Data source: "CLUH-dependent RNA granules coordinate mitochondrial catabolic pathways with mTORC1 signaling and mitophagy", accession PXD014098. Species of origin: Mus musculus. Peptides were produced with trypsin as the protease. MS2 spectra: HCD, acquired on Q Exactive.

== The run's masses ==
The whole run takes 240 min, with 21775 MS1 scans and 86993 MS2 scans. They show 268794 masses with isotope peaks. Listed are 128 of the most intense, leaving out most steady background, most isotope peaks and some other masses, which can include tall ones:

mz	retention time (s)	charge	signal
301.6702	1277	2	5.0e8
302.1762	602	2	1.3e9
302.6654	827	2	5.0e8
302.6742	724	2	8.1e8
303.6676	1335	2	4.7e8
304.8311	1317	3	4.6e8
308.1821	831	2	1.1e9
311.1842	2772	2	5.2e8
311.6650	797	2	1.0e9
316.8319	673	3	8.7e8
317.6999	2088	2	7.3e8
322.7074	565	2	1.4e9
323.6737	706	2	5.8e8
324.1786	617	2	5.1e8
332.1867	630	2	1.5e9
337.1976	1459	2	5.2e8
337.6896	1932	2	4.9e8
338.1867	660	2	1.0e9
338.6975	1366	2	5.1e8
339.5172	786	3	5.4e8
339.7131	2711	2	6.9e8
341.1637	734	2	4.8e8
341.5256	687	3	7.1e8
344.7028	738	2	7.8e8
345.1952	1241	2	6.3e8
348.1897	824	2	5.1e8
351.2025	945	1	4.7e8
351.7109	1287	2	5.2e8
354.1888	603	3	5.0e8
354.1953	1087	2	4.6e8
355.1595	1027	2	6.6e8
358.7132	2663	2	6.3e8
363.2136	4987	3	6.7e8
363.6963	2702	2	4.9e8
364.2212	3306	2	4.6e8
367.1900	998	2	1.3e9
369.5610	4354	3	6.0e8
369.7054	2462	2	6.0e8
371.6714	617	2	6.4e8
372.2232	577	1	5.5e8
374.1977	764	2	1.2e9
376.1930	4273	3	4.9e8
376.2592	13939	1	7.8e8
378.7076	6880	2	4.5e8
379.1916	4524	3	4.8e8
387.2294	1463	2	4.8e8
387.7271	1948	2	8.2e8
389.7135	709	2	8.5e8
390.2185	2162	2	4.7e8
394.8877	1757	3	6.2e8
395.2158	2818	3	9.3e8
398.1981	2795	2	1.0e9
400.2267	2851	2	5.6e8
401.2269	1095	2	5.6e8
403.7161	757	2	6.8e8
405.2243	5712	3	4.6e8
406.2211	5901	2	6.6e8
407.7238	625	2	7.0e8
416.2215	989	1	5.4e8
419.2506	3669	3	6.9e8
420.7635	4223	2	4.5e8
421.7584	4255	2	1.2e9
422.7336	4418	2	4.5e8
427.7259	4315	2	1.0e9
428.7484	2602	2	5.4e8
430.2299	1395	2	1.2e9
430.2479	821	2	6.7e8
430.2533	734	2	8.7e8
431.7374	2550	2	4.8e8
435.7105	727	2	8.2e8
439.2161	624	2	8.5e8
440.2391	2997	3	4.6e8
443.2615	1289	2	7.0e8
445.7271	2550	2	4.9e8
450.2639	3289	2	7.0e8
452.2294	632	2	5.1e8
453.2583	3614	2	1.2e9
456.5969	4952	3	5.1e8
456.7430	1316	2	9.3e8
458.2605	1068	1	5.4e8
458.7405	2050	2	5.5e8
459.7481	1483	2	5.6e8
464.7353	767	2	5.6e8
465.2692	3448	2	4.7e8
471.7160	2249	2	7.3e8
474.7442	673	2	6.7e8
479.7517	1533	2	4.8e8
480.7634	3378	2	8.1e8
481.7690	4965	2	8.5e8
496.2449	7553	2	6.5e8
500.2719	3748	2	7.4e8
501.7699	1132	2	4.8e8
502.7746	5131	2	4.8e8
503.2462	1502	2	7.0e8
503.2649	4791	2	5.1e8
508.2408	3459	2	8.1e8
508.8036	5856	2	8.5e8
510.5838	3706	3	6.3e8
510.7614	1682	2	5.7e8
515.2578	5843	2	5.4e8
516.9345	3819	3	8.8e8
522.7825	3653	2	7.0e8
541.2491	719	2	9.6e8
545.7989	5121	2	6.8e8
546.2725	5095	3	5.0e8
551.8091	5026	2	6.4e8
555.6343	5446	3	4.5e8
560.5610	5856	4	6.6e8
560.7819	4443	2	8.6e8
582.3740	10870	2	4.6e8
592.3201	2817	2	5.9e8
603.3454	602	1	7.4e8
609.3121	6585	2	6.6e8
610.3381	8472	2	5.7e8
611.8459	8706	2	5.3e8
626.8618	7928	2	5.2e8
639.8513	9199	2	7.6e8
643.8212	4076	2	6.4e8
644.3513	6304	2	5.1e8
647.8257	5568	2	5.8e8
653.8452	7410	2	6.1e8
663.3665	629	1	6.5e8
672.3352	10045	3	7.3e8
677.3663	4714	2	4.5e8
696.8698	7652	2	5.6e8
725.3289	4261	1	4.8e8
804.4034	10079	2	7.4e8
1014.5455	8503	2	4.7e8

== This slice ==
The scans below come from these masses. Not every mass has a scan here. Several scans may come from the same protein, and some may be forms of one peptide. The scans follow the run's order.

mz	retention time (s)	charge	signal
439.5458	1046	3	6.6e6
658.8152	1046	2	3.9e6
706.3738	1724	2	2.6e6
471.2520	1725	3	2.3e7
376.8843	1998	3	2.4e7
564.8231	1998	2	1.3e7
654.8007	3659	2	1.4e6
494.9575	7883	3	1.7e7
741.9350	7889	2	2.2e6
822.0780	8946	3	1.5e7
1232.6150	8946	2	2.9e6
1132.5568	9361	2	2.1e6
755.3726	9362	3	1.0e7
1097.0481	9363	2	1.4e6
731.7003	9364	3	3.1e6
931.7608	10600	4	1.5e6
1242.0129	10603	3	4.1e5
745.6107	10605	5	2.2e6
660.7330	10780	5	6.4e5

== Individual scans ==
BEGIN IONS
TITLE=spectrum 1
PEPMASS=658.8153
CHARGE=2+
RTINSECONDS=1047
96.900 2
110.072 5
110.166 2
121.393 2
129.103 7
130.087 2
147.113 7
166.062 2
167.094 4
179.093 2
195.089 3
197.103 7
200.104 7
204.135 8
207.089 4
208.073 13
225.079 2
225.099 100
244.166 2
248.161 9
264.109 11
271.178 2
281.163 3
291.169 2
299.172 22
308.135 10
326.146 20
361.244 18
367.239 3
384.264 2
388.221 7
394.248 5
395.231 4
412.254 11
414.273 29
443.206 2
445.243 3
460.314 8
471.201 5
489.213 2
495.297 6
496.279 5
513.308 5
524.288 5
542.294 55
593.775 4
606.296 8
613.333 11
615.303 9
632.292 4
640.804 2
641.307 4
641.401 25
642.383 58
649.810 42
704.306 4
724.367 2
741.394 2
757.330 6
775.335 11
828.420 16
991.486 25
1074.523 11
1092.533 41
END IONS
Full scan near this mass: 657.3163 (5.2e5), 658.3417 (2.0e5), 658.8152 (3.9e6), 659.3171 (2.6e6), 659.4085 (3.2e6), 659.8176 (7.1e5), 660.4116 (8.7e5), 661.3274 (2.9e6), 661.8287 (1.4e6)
Interpretation: SHTYSQAPGPSGK, 99%
From: Hydroxyacid-oxoacid transhydrogenase, mitochondrial (Adhfe1, Q8R0N6)
Annotated peaks:
225.099  b(2)
542.294  y(6)
649.810  precursor-H2O++
1092.533  y(11)
991.486  y(10)
326.146  b(3)
828.420  y(9)
613.333  y(7)
1074.523  y(11)-H2O
775.335  b(7)
308.135  b(3)-H2O
615.303  y(12)++
606.296  y(12)-H2O++
204.135  y(2)
147.113  y(1)
129.103  y(1)-H2O
197.103  a(2)
388.221  y(4)
200.104  int(QA)
757.330  b(7)-H2O
471.201  b(4)-H2O
524.288  y(6)-H2O
110.072  imm H
207.089  b(2)-H2O
704.306  b(6)
445.243  y(5)
724.367  y(8)-NH3
741.394  y(8)
489.213  b(4)
291.169  y(3)
130.087  y(1)-NH3

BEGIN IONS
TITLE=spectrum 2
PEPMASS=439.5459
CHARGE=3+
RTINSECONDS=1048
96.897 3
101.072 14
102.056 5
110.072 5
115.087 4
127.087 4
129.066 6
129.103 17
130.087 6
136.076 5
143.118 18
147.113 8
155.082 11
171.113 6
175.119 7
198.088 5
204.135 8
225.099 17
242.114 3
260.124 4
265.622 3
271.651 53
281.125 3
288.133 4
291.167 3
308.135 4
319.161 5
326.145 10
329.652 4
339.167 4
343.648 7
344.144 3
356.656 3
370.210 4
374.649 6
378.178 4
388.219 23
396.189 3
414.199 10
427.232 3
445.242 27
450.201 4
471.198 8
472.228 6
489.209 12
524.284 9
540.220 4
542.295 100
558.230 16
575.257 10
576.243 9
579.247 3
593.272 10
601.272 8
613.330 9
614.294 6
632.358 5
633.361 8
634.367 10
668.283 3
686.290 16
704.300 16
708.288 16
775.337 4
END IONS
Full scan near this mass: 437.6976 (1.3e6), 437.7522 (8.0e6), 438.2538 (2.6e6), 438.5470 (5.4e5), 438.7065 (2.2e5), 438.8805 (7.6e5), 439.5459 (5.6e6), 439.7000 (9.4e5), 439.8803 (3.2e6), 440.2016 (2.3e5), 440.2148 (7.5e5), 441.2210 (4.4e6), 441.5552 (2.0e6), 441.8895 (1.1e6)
Same neutral mass as scan 1, in a different charge state and at about the same time. Recurring here: that scan's b(7), y(1), y(2), y(3), y(4), y(5), y(6) and y(7).
Interpretation: SHTYSQAPGPSGK, 99%
From: Hydroxyacid-oxoacid transhydrogenase, mitochondrial (Adhfe1, Q8R0N6)
Annotated peaks:
542.295  y(6)
271.651  y(6)++
445.242  y(5)
388.219  y(4)
129.103  y(1)-H2O
225.099  b(2)
704.300  b(6)
686.290  b(6)-H2O
558.230  b(5)-H2O
101.072  imm Q
489.209  b(4)
155.082  int(PG)
326.145  b(3)
576.243  b(5)
524.284  y(6)-H2O
613.330  y(7)
471.198  b(4)-H2O
204.135  y(2)
147.113  y(1)
343.648  b(6)-H2O++
130.087  y(1)-NH3
110.072  imm H
136.076  imm Y
370.210  y(4)-H2O
127.087  int(PG-CO)
775.337  b(7)
450.201  int(YSQA)
308.135  b(3)-H2O
339.167  int(PGPS)
427.232  y(5)-H2O
344.144  b(6)-NH3++
396.189  int(PGPSG)
291.167  y(3)
242.114  int(GPS)

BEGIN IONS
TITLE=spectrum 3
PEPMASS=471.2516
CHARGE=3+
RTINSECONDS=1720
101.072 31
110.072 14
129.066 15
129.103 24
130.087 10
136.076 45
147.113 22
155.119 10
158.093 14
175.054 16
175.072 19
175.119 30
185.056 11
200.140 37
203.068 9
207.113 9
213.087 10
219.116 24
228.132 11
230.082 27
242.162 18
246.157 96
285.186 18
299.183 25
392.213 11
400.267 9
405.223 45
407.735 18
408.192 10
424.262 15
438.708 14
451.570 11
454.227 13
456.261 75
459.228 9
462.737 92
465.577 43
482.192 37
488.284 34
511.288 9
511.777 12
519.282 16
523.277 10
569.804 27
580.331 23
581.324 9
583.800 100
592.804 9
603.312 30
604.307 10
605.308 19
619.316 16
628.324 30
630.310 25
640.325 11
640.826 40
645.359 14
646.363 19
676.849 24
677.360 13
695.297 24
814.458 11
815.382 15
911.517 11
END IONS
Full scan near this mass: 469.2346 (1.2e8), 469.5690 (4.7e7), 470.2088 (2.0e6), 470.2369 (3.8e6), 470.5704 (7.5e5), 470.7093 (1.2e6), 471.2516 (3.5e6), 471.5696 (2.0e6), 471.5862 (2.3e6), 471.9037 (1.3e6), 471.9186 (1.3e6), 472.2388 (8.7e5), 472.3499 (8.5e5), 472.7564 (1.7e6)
Interpretation: RAVRNPDDLEAR, 99%
From: Hydroxyacid-oxoacid transhydrogenase, mitochondrial (Adhfe1, Q8R0N6)
Annotated peaks:
583.800  b(10)++
246.157  y(2)
462.737  b(8)++
405.223  b(7)++
465.577  precursor-NH3+++
488.284  y(4)
175.119  y(1)
603.312  y(5)
628.324  y(11)++
299.183  b(5)++
580.331  b(5)-NH3
242.162  b(4)++
519.282  b(9)++
619.316  b(11)++
158.093  y(1)-NH3
454.227  b(8)-NH3++
213.087  int(PD)
592.804  y(10)++

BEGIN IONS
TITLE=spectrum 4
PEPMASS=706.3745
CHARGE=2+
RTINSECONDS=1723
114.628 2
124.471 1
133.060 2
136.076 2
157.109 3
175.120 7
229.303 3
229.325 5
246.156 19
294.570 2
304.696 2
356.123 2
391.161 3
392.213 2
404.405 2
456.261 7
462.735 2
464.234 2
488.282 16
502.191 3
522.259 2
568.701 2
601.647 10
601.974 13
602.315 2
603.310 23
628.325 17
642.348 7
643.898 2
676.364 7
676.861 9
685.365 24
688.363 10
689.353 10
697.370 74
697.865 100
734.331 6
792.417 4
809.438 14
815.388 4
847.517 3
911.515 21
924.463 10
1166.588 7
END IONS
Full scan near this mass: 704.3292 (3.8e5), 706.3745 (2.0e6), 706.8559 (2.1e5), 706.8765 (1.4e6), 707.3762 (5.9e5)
The same neutral mass as scan 3, in a different charge state and at about the same time. Shared peaks include scan 3's b(8)++, y(1), y(2), y(4), y(5) and y(11)++.
Interpretation: RAVRNPDDLEAR, 99%
From: Hydroxyacid-oxoacid transhydrogenase, mitochondrial (Adhfe1, Q8R0N6)
Annotated peaks:
697.865  precursor-NH3++
697.370  precursor-H2O++
603.310  y(5)
246.156  y(2)
628.325  y(11)++
488.282  y(4)
809.438  b(7)
924.463  b(8)
1166.588  b(10)
175.120  y(1)
792.417  b(7)-NH3
815.388  y(7)
157.109  y(1)-H2O
462.735  b(8)++

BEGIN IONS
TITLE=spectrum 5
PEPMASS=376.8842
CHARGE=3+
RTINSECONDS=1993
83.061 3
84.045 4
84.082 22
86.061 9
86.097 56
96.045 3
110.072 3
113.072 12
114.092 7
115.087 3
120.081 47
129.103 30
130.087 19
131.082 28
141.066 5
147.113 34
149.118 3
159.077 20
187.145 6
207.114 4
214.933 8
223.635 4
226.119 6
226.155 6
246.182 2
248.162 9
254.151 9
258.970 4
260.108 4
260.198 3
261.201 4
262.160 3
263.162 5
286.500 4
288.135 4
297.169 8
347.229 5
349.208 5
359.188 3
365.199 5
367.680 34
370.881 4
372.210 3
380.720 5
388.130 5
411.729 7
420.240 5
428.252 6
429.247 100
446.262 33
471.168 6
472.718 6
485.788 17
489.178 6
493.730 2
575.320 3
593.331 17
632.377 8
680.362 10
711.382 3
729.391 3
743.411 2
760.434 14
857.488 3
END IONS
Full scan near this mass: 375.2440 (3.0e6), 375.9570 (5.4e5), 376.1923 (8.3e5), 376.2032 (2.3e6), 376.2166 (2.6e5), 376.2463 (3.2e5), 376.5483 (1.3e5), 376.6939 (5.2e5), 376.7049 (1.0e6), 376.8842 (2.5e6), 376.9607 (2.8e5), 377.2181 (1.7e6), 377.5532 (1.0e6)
Interpretation: GTLPQERVTK, 99%
From: Hydroxyacid-oxoacid transhydrogenase, mitochondrial (Adhfe1, Q8R0N6)
Annotated peaks:
429.247  y(7)++
86.097  imm L/I
147.113  y(1)
129.103  y(1)-H2O
131.082  a(2)
84.082  imm K-NH3
159.077  b(2)
130.087  y(1)-NH3
485.788  y(8)++
760.434  y(6)
254.151  b(3)-H2O
248.162  y(2)
632.377  y(5)
226.119  int(PQ)
347.229  y(3)
420.240  y(7)-H2O++
141.066  b(2)-H2O
380.720  y(6)++
370.881  precursor-H2O+++
286.500  y(7)+++
84.045  imm E-H2O
711.382  int(PQERVT)
372.210  y(6)-NH3++
857.488  y(7)
743.411  y(6)-NH3

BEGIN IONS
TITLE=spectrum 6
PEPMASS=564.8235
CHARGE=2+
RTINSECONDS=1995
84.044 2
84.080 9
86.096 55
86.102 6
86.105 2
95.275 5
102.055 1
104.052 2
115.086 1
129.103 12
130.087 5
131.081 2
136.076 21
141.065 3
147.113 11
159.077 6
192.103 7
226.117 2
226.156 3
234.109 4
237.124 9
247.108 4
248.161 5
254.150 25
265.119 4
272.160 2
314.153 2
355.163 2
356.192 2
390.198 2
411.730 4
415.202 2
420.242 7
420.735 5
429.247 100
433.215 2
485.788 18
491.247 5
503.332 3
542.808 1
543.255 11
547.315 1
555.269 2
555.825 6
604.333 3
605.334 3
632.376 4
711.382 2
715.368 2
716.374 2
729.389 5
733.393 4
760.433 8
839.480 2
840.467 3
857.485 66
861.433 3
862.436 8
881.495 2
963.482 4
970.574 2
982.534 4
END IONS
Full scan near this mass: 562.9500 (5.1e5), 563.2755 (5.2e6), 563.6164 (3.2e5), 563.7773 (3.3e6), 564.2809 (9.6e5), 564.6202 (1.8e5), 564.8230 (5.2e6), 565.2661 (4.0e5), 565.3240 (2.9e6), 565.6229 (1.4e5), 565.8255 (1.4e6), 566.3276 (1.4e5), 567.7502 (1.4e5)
Same neutral mass as scan 5, in a different charge state and at about the same time. Recurring here: that scan's b(2), y(1), y(2), y(5), y(6), y(7), y(7)++ and y(8)++.
Interpretation: GTLPQERVTK, 99%
From: Hydroxyacid-oxoacid transhydrogenase, mitochondrial (Adhfe1, Q8R0N6)
Annotated peaks:
429.247  y(7)++
857.485  y(7)
86.096  imm L/I
254.150  b(3)-H2O
485.788  y(8)++
129.103  y(1)-H2O
147.113  y(1)
84.080  imm K-NH3
760.433  y(6)
420.242  y(7)-H2O++
159.077  b(2)
130.087  y(1)-NH3
420.735  y(7)-NH3++
248.161  y(2)
982.534  b(9)
632.376  y(5)
503.332  y(4)
840.467  y(7)-NH3
141.065  b(2)-H2O
226.117  int(PQ)
131.081  a(2)
970.574  y(8)
711.382  int(PQERVT)
881.495  b(8)
839.480  y(7)-H2O
355.163  int(PQE)
272.160  b(3)
84.044  imm E-H2O
102.055  imm E

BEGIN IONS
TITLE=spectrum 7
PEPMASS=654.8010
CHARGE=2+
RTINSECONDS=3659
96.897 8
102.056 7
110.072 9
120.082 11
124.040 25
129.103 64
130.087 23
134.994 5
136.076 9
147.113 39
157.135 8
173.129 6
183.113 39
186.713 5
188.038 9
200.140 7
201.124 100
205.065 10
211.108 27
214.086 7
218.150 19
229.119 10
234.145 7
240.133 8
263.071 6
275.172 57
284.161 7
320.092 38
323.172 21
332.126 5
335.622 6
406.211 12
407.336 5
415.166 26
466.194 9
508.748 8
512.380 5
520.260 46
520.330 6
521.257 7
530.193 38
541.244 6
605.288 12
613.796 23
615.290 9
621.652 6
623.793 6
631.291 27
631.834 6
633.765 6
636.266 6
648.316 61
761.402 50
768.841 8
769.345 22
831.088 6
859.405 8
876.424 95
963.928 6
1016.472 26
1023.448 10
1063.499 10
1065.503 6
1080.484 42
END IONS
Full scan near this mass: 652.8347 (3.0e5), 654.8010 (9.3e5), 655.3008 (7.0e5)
Interpretation: EVGM[Oxidation]DLQNMGAK, 99%
From: Hydroxyacid-oxoacid transhydrogenase, mitochondrial (Adhfe1, Q8R0N6)
Annotated peaks:
201.124  a(2)
876.424  y(8)
129.103  y(1)-H2O
648.316  y(6)
275.172  y(3)
761.402  y(7)
520.260  y(5)
1080.484  y(10)
147.113  y(1)
320.092  int(GM[Oxidation]D)
530.193  b(5)-H2O
211.108  b(2)-H2O
631.291  y(6)-NH3
415.166  b(4)-H2O
130.087  y(1)-NH3
218.150  y(2)
406.211  y(4)
229.119  b(2)
1023.448  y(9)
205.065  int(GM[Oxidation])
859.405  y(8)-NH3
102.056  a(1)
200.140  y(2)-H2O
263.071  int(M[Oxidation]D)

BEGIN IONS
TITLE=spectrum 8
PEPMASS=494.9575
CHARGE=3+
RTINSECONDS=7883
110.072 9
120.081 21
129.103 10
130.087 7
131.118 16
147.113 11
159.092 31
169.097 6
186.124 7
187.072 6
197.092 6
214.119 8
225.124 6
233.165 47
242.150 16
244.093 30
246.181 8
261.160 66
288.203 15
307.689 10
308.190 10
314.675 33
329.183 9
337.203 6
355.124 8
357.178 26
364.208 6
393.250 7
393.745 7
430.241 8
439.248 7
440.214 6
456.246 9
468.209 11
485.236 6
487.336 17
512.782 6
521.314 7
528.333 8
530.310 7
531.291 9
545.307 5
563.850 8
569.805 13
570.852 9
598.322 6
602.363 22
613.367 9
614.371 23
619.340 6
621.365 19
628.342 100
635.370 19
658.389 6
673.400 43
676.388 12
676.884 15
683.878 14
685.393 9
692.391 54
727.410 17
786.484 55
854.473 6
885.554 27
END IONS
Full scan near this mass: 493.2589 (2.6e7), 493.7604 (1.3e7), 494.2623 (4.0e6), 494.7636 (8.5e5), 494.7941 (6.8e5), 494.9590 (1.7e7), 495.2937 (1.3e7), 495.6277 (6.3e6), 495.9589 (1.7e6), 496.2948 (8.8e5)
Interpretation: IQDAGLVLADALRK, 90%
From: Hydroxyacid-oxoacid transhydrogenase, mitochondrial (Adhfe1, Q8R0N6)
Annotated peaks:
786.484  y(7)
673.400  y(6)
244.093  int(DAG)
885.554  y(8)
357.178  b(3)
602.363  y(5)
621.365  y(12)++
487.336  y(4)
242.150  b(2)
676.884  y(13)-NH3++
676.388  y(13)-H2O++
468.209  b(5)-NH3
147.113  y(1)
129.103  y(1)-H2O
685.393  y(13)++
329.183  a(3)
528.333  y(10)++
563.850  y(11)++
393.745  y(7)++
130.087  y(1)-NH3
225.124  b(2)-NH3
485.236  b(5)
598.322  b(6)
337.203  y(6)++

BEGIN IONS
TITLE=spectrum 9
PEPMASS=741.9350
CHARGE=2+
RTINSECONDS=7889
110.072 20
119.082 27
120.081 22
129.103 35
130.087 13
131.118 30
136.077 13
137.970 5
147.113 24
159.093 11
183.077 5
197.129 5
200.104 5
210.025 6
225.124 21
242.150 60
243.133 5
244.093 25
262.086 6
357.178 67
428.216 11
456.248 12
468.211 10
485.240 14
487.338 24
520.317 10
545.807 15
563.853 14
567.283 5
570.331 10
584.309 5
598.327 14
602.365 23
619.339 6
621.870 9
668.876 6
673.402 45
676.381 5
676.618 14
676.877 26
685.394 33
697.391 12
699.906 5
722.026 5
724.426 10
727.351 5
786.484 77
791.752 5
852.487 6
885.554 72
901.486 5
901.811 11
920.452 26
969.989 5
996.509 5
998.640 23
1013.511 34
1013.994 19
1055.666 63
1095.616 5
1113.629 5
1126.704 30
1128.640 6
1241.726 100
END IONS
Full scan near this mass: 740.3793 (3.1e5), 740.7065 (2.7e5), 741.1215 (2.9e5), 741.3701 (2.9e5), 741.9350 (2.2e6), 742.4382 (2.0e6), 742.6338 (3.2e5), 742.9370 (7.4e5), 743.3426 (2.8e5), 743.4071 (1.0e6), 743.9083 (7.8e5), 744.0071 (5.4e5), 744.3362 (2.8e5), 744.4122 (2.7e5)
Same neutral mass as scan 8, in a different charge state and at about the same time. Recurring here: that scan's y(1), y(4), y(5), y(6), y(7), y(8), y(11)++ and y(13)++.
Interpretation: IQDAGLVLADALRK, 99%
From: Hydroxyacid-oxoacid transhydrogenase, mitochondrial (Adhfe1, Q8R0N6)
Annotated peaks:
1241.726  y(12)
786.484  y(7)
885.554  y(8)
357.178  b(3)
1055.666  y(10)
242.150  b(2)
673.402  y(6)
129.103  y(1)-H2O
685.394  y(13)++
1126.704  y(11)
676.877  y(13)-NH3++
244.093  int(QD)
487.338  y(4)
147.113  y(1)
998.640  y(9)
602.365  y(5)
225.124  b(2)-NH3
485.240  b(5)
563.853  y(11)++
598.327  b(6)
130.087  y(1)-NH3
697.391  b(7)
428.216  b(4)
468.211  b(5)-NH3
668.876  b(13)++
676.381  y(13)-H2O++

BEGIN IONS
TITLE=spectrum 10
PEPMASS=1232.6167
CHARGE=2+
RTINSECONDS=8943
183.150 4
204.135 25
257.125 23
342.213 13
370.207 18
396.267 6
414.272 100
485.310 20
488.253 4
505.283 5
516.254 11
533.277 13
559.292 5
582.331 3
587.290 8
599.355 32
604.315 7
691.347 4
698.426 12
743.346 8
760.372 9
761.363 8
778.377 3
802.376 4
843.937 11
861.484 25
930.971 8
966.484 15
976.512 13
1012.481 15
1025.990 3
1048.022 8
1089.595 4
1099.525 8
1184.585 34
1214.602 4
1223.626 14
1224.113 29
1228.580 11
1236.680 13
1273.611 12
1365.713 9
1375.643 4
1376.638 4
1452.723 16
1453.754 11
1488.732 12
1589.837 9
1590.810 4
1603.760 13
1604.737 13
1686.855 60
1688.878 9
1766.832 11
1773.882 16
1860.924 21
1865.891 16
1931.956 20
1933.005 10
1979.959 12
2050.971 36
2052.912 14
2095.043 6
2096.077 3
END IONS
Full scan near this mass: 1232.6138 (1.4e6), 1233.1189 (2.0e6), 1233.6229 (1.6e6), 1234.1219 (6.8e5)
Interpretation: AANLYASSPHSEFLDYVNAPIGK, 99%
From: Hydroxyacid-oxoacid transhydrogenase, mitochondrial (Adhfe1, Q8R0N6)
Annotated peaks:
414.272  y(4)
1686.855  y(15)
2050.971  b(19)
599.355  y(6)
1224.113  precursor-NH3++
861.484  y(8)
204.135  y(2)
257.125  b(3)
1860.924  y(17)
485.310  y(5)
1931.956  y(18)
370.207  b(4)
1452.723  y(13)
1865.891  b(17)
1773.882  y(16)
966.484  y(18)++
1012.481  b(10)
1223.626  precursor-H2O++
342.213  a(4)
976.512  y(9)
1603.760  b(15)
1236.680  y(11)
533.277  b(5)
1979.959  b(18)
698.426  y(7)
1488.732  b(14)
516.254  b(5)-NH3
1766.832  b(16)
843.937  y(15)++
1228.580  b(12)
1589.837  y(14)
1365.713  y(12)
760.372  b(8)-H2O
1048.022  y(19)++
761.363  b(8)-NH3
1099.525  b(11)
930.971  y(17)++
587.290  b(6)-NH3
604.315  b(6)
2095.043  y(19)
505.283  a(5)
1376.638  b(13) M+1
1089.595  y(10)
691.347  b(7)
802.376  b(15)++
1375.643  b(13)
1025.990  b(19)++
778.377  b(8)
582.331  y(6)-NH3

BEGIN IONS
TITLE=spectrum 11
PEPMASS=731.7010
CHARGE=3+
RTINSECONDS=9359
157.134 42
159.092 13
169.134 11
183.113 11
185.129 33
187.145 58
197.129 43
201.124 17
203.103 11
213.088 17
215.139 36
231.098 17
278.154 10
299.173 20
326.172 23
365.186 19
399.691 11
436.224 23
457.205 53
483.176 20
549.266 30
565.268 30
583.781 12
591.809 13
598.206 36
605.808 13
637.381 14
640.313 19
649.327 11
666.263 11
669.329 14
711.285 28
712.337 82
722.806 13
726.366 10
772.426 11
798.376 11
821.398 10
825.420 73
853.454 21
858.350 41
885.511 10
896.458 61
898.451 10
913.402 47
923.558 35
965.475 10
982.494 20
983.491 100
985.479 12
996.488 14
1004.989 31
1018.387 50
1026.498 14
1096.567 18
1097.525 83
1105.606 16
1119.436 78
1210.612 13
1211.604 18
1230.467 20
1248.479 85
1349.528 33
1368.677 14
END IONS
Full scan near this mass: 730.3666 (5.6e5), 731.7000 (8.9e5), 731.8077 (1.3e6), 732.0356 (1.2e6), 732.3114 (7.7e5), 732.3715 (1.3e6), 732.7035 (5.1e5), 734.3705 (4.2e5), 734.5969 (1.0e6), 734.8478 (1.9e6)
Interpretation: LAPRAQSEEDLSALFEASMK, 99%
From: Hydroxyacid-oxoacid transhydrogenase, mitochondrial (Adhfe1, Q8R0N6)
Annotated peaks:
983.491  y(9)
1097.525  b(10)
712.337  y(6)
825.420  y(7)
896.458  y(8)
157.134  a(2)
185.129  b(2)
1004.989  y(18)++
549.266  b(10)++
565.268  y(5)
436.224  y(4)
853.454  b(8)
982.494  b(9)
365.186  y(3)
1096.567  y(10)
1211.604  y(11)
201.124  int(LS)
637.381  b(6)
669.329  int(PRAQSE)
1368.677  b(13)
1210.612  b(11)
605.808  b(11)++
649.327  b(12)++
183.113  int(LS-H2O)
965.475  b(9)-NH3
278.154  y(2)

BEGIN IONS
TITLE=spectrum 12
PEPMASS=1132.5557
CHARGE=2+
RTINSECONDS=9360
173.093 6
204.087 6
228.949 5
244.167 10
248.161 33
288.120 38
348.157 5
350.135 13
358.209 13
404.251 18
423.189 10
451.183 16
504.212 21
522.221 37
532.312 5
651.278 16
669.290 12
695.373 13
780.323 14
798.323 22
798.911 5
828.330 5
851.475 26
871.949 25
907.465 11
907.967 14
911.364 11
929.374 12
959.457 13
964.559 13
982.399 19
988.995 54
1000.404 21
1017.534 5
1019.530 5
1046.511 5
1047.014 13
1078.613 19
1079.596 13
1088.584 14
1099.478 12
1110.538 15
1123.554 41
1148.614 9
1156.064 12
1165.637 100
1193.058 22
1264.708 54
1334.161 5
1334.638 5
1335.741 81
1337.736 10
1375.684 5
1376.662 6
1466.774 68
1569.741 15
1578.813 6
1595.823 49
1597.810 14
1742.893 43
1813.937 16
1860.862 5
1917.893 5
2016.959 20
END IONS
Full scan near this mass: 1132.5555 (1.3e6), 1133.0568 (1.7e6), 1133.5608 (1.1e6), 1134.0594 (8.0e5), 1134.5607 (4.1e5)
Interpretation: TADYAFEMAVSNIRYGAGVTK, 99%
From: Hydroxyacid-oxoacid transhydrogenase, mitochondrial (Adhfe1, Q8R0N6)
Annotated peaks:
1165.637  y(11)
1335.741  y(13)
1466.774  y(14)
988.995  y(18)++
1264.708  y(12)
1595.823  y(15)
1742.893  y(16)
1123.554  precursor-H2O++
288.120  b(3)
522.221  b(5)
248.161  y(2)
851.475  y(8)
871.949  y(16)++
504.212  b(5)-H2O
1000.404  b(9)
2016.959  b(19)
982.399  b(9)-H2O
1078.613  y(10)
404.251  y(4)
651.278  b(6)-H2O
1813.937  y(17)
451.183  b(4)
1569.741  b(14)
907.967  y(17)++ M+1
780.323  b(7)-H2O
964.559  y(9)
1047.014  y(19)++ M+1
350.135  int(ADY)
695.373  y(7)
929.374  b(8)
669.290  b(6)
1099.478  b(10)
907.465  y(17)++
911.364  b(8)-H2O
423.189  a(4)
1148.614  y(11)-NH3
173.093  b(2)
532.312  y(6)
1046.511  y(19)++
1860.862  b(17)
1917.893  b(18)
348.157  int(AFE)

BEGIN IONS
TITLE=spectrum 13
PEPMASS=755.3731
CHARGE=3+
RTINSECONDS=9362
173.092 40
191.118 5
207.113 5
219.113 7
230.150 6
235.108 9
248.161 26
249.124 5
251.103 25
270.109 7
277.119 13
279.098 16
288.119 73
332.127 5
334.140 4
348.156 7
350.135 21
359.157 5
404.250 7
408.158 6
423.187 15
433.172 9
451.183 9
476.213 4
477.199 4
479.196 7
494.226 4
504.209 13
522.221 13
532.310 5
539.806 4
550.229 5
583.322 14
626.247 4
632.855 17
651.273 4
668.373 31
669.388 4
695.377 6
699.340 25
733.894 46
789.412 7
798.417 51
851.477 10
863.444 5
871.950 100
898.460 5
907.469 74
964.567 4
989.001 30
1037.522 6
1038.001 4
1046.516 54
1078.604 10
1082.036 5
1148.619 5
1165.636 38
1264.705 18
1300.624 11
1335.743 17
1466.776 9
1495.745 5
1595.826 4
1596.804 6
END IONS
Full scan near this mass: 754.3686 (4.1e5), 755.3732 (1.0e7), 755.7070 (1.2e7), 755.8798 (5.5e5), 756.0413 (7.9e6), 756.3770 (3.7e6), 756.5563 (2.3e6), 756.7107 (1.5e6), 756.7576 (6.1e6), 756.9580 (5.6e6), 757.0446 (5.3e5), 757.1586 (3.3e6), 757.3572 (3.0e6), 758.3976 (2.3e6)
Same neutral mass as scan 12, at another charge and at about the same time. Shared peaks include that scan's y(12), y(13), y(14), y(15), y(16)++, y(17)++, y(18)++ and y(19)++.
Interpretation: TADYAFEMAVSNIRYGAGVTK, 99%
From: Hydroxyacid-oxoacid transhydrogenase, mitochondrial (Adhfe1, Q8R0N6)
Annotated peaks:
871.950  y(16)++
907.469  y(17)++
288.119  b(3)
1046.516  y(19)++
798.417  y(15)++
733.894  y(14)++
173.092  b(2)
1165.636  y(11)
668.373  y(13)++
989.001  y(18)++
248.161  y(2)
251.103  int(DY-CO)
350.135  int(ADY)
1264.705  y(12)
632.855  y(12)++
1335.743  y(13)
279.098  int(DY)
423.187  a(4)
583.322  y(11)++
504.209  b(5)-H2O
522.221  b(5)
277.119  int(FE)
851.477  y(8)
1078.604  y(10)
451.183  b(4)
1466.776  y(14)
433.172  b(4)-H2O
235.108  int(YA)
479.196  int(AFEM)
270.109  b(3)-H2O
348.156  int(AFE)
219.113  int(AF)
789.412  y(15)-H2O++
404.250  y(4)
408.158  int(FEM)
230.150  y(2)-H2O
695.377  y(7)
191.118  int(AF-CO)
249.124  int(FE-CO)
1148.619  y(11)-NH3
1082.036  y(20)++
332.127  int(EMA)
207.113  int(YA-CO)
863.444  y(16)-NH3++
532.310  y(6)
898.460  y(17)-H2O++
1595.826  y(15)
1038.001  y(19)-NH3++
651.273  b(6)-H2O
494.226  a(5)
964.567  y(9)
539.806  y(10)++

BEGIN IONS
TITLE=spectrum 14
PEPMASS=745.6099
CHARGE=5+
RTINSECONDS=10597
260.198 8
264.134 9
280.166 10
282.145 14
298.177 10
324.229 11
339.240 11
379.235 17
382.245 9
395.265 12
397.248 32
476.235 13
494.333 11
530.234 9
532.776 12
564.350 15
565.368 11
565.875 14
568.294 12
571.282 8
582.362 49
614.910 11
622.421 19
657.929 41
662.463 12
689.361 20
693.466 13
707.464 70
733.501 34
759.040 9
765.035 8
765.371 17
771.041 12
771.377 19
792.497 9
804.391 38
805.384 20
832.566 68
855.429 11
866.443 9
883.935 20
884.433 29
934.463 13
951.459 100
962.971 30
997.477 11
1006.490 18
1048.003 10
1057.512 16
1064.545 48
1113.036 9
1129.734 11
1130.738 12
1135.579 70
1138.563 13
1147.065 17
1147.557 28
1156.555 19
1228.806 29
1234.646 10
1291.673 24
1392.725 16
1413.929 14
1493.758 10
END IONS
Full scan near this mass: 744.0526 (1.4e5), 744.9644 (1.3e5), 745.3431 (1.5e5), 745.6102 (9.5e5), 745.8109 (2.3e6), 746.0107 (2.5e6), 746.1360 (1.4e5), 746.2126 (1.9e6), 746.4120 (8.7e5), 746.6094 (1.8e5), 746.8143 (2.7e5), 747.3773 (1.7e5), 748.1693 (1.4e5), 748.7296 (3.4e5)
Interpretation: GKPVTVPLKPLIAVPTTSGTGSETTGVAIFDYEHLK, 99%
From: Hydroxyacid-oxoacid transhydrogenase, mitochondrial (Adhfe1, Q8R0N6)
Annotated peaks:
951.459  y(7)
1135.579  y(9)
707.464  b(14)++
582.362  b(6)
1064.545  y(8)
657.929  b(13)++
804.391  y(6)
397.248  int(PVTV)
962.971  y(18)++
884.433  y(16)++ M+1
1147.557  y(22)-NH3++
1291.673  y(11)
689.361  y(5)
883.935  y(16)++
771.377  y(22)+++ M+1
622.421  b(12)++
1006.490  y(19)++
1147.065  y(22)-H2O++
1392.725  y(12)
564.350  b(6)-H2O
565.875  b(11)++
1413.929  b(14)
934.463  y(17)++
476.235  y(7)++
395.265  int(PLIA)
771.041  y(22)+++
532.776  y(8)++
1130.738  b(11)
568.294  y(9)++
662.463  int(PLKPLI)
855.429  y(15)++
324.229  int(PLI)
339.240  int(PLK)
997.477  y(19)-H2O++
494.333  int(PLIAV)
1234.646  y(10)
1048.003  y(20)-H2O++
298.177  int(PVT)
1493.758  y(13)
280.166  int(PVT-H2O)
792.497  b(8)
382.245  b(4)
260.198  y(2)

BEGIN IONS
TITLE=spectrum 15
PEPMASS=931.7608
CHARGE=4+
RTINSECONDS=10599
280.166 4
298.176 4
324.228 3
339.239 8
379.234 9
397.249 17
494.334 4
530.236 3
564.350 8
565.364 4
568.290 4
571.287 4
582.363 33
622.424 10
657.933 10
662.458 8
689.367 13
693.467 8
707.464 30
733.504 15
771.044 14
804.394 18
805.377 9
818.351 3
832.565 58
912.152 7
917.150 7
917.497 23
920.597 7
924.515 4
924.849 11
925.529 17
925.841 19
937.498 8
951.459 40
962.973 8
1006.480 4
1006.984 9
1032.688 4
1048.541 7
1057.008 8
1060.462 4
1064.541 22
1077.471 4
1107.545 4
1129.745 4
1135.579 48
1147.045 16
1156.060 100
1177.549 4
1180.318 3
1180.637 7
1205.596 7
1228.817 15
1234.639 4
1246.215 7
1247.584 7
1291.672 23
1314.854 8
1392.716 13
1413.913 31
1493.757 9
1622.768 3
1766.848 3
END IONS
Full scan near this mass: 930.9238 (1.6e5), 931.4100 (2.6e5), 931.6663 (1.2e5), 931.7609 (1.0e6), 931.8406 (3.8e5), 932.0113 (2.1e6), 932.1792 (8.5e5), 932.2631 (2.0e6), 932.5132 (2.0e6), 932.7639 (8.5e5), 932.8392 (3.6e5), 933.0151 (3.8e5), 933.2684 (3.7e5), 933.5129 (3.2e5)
Same neutral mass as scan 14, at another charge and at about the same time. The peaks in common include scan 14's y(9)++, y(10), y(11), y(12), y(13), y(18)++, y(19)++ and y(22)+++.
Interpretation: GKPVTVPLKPLIAVPTTSGTGSETTGVAIFDYEHLK, 99%
From: Hydroxyacid-oxoacid transhydrogenase, mitochondrial (Adhfe1, Q8R0N6)
Annotated peaks:
1156.060  y(22)++
1135.579  y(9)
951.459  y(7)
582.363  b(6)
1413.913  b(14)
707.464  b(14)++
1291.672  y(11)
1064.541  y(8)
804.394  y(6)
397.249  y(3)
1147.045  y(22)-H2O++
771.044  y(22)+++
689.367  y(5)
1392.716  y(12)
657.933  b(13)++
1493.757  y(13)
339.239  int(PLK)
1314.854  b(13)
1057.008  y(20)++
564.350  b(6)-H2O
962.973  y(18)++
662.458  int(PLKPLI)
920.597  b(9)
1205.596  y(23)++
298.176  int(PVT)
494.334  int(PLIAV)
1107.545  y(21)++
1234.639  y(10)
280.166  int(PVT-H2O)
568.290  y(9)++
1006.480  y(19)++
324.228  int(PLI)
1180.318  y(34)+++
1766.848  y(16)

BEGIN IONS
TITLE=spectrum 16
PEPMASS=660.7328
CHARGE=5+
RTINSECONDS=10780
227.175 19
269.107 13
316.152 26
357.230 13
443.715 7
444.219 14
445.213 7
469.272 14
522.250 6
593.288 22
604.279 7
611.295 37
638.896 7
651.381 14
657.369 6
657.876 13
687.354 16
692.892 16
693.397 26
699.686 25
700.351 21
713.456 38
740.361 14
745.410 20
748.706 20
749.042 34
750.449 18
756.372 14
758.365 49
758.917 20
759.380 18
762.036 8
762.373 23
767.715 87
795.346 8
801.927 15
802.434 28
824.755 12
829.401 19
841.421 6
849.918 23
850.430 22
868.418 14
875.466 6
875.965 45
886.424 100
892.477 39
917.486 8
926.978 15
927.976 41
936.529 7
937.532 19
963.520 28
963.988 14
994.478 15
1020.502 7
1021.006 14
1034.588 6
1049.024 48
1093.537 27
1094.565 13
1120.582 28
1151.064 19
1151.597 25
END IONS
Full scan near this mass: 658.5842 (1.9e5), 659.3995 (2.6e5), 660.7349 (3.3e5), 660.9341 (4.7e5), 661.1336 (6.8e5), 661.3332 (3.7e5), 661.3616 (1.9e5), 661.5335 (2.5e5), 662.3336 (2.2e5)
Interpretation: MHLASAFAGIGFGNAGVHLC[Carbamidomethyl]HGMSYPISGLVK, 90%
From: Hydroxyacid-oxoacid transhydrogenase, mitochondrial (Adhfe1, Q8R0N6)
Annotated peaks:
886.424  b(9)
767.715  y(22)+++
758.365  b(7)
1049.024  y(20)++
927.976  y(17)++
713.456  y(7)
611.295  b(6)
749.042  y(21)+++ M+1
1151.597  y(11)
699.686  y(20)+++
849.918  y(15)++
593.288  b(6)-H2O
748.706  y(21)+++
1151.064  y(22)++
829.401  b(8)
1021.006  y(19)++ M+1
740.361  b(7)-H2O
868.418  b(9)-H2O
357.230  y(7)++
269.107  b(2)
1020.502  y(19)++
443.715  b(9)++
841.421  y(15)-NH3++
522.250  b(5)-H2O

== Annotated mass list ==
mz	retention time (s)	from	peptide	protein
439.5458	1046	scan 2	SHTYSQAPGPSGK	Adhfe1
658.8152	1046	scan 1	SHTYSQAPGPSGK	Adhfe1
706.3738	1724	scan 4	RAVRNPDDLEAR	Adhfe1
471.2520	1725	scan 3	RAVRNPDDLEAR	Adhfe1
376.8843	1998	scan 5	GTLPQERVTK	Adhfe1
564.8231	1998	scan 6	GTLPQERVTK	Adhfe1
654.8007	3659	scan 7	EVGM[Oxidation]DLQNMGAK	Adhfe1
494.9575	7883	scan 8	IQDAGLVLADALRK	Adhfe1
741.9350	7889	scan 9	IQDAGLVLADALRK	Adhfe1
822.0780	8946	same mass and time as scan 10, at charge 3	AANLYASSPHSEFLDYVNAPIGK	Adhfe1
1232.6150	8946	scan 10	AANLYASSPHSEFLDYVNAPIGK	Adhfe1
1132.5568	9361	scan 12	TADYAFEMAVSNIRYGAGVTK	Adhfe1
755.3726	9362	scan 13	TADYAFEMAVSNIRYGAGVTK	Adhfe1
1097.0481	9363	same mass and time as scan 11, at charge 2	LAPRAQSEEDLSALFEASMK	Adhfe1
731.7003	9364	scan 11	LAPRAQSEEDLSALFEASMK	Adhfe1
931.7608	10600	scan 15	GKPVTVPLKPLIAVPTTSGTGSETTGVAIFDYEHLK	Adhfe1
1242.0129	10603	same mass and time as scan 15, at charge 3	GKPVTVPLKPLIAVPTTSGTGSETTGVAIFDYEHLK	Adhfe1
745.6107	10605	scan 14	GKPVTVPLKPLIAVPTTSGTGSETTGVAIFDYEHLK	Adhfe1
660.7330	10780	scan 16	MHLASAFAGIGFGNAGVHLC[Carbamidomethyl]HGMSYPISGLVK	Adhfe1

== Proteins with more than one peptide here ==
- Scans 1, 2, 3, 4, 5, 6, 7, 8, 9, 10, 11, 12, 13, 14, 15 and 16: 10 peptides of Hydroxyacid-oxoacid transhydrogenase, mitochondrial (Adhfe1, Q8R0N6). These scans cover residues 27-72, 146-204, 294-305, 308-339, 394-407 and 434-463 of its 465 residues.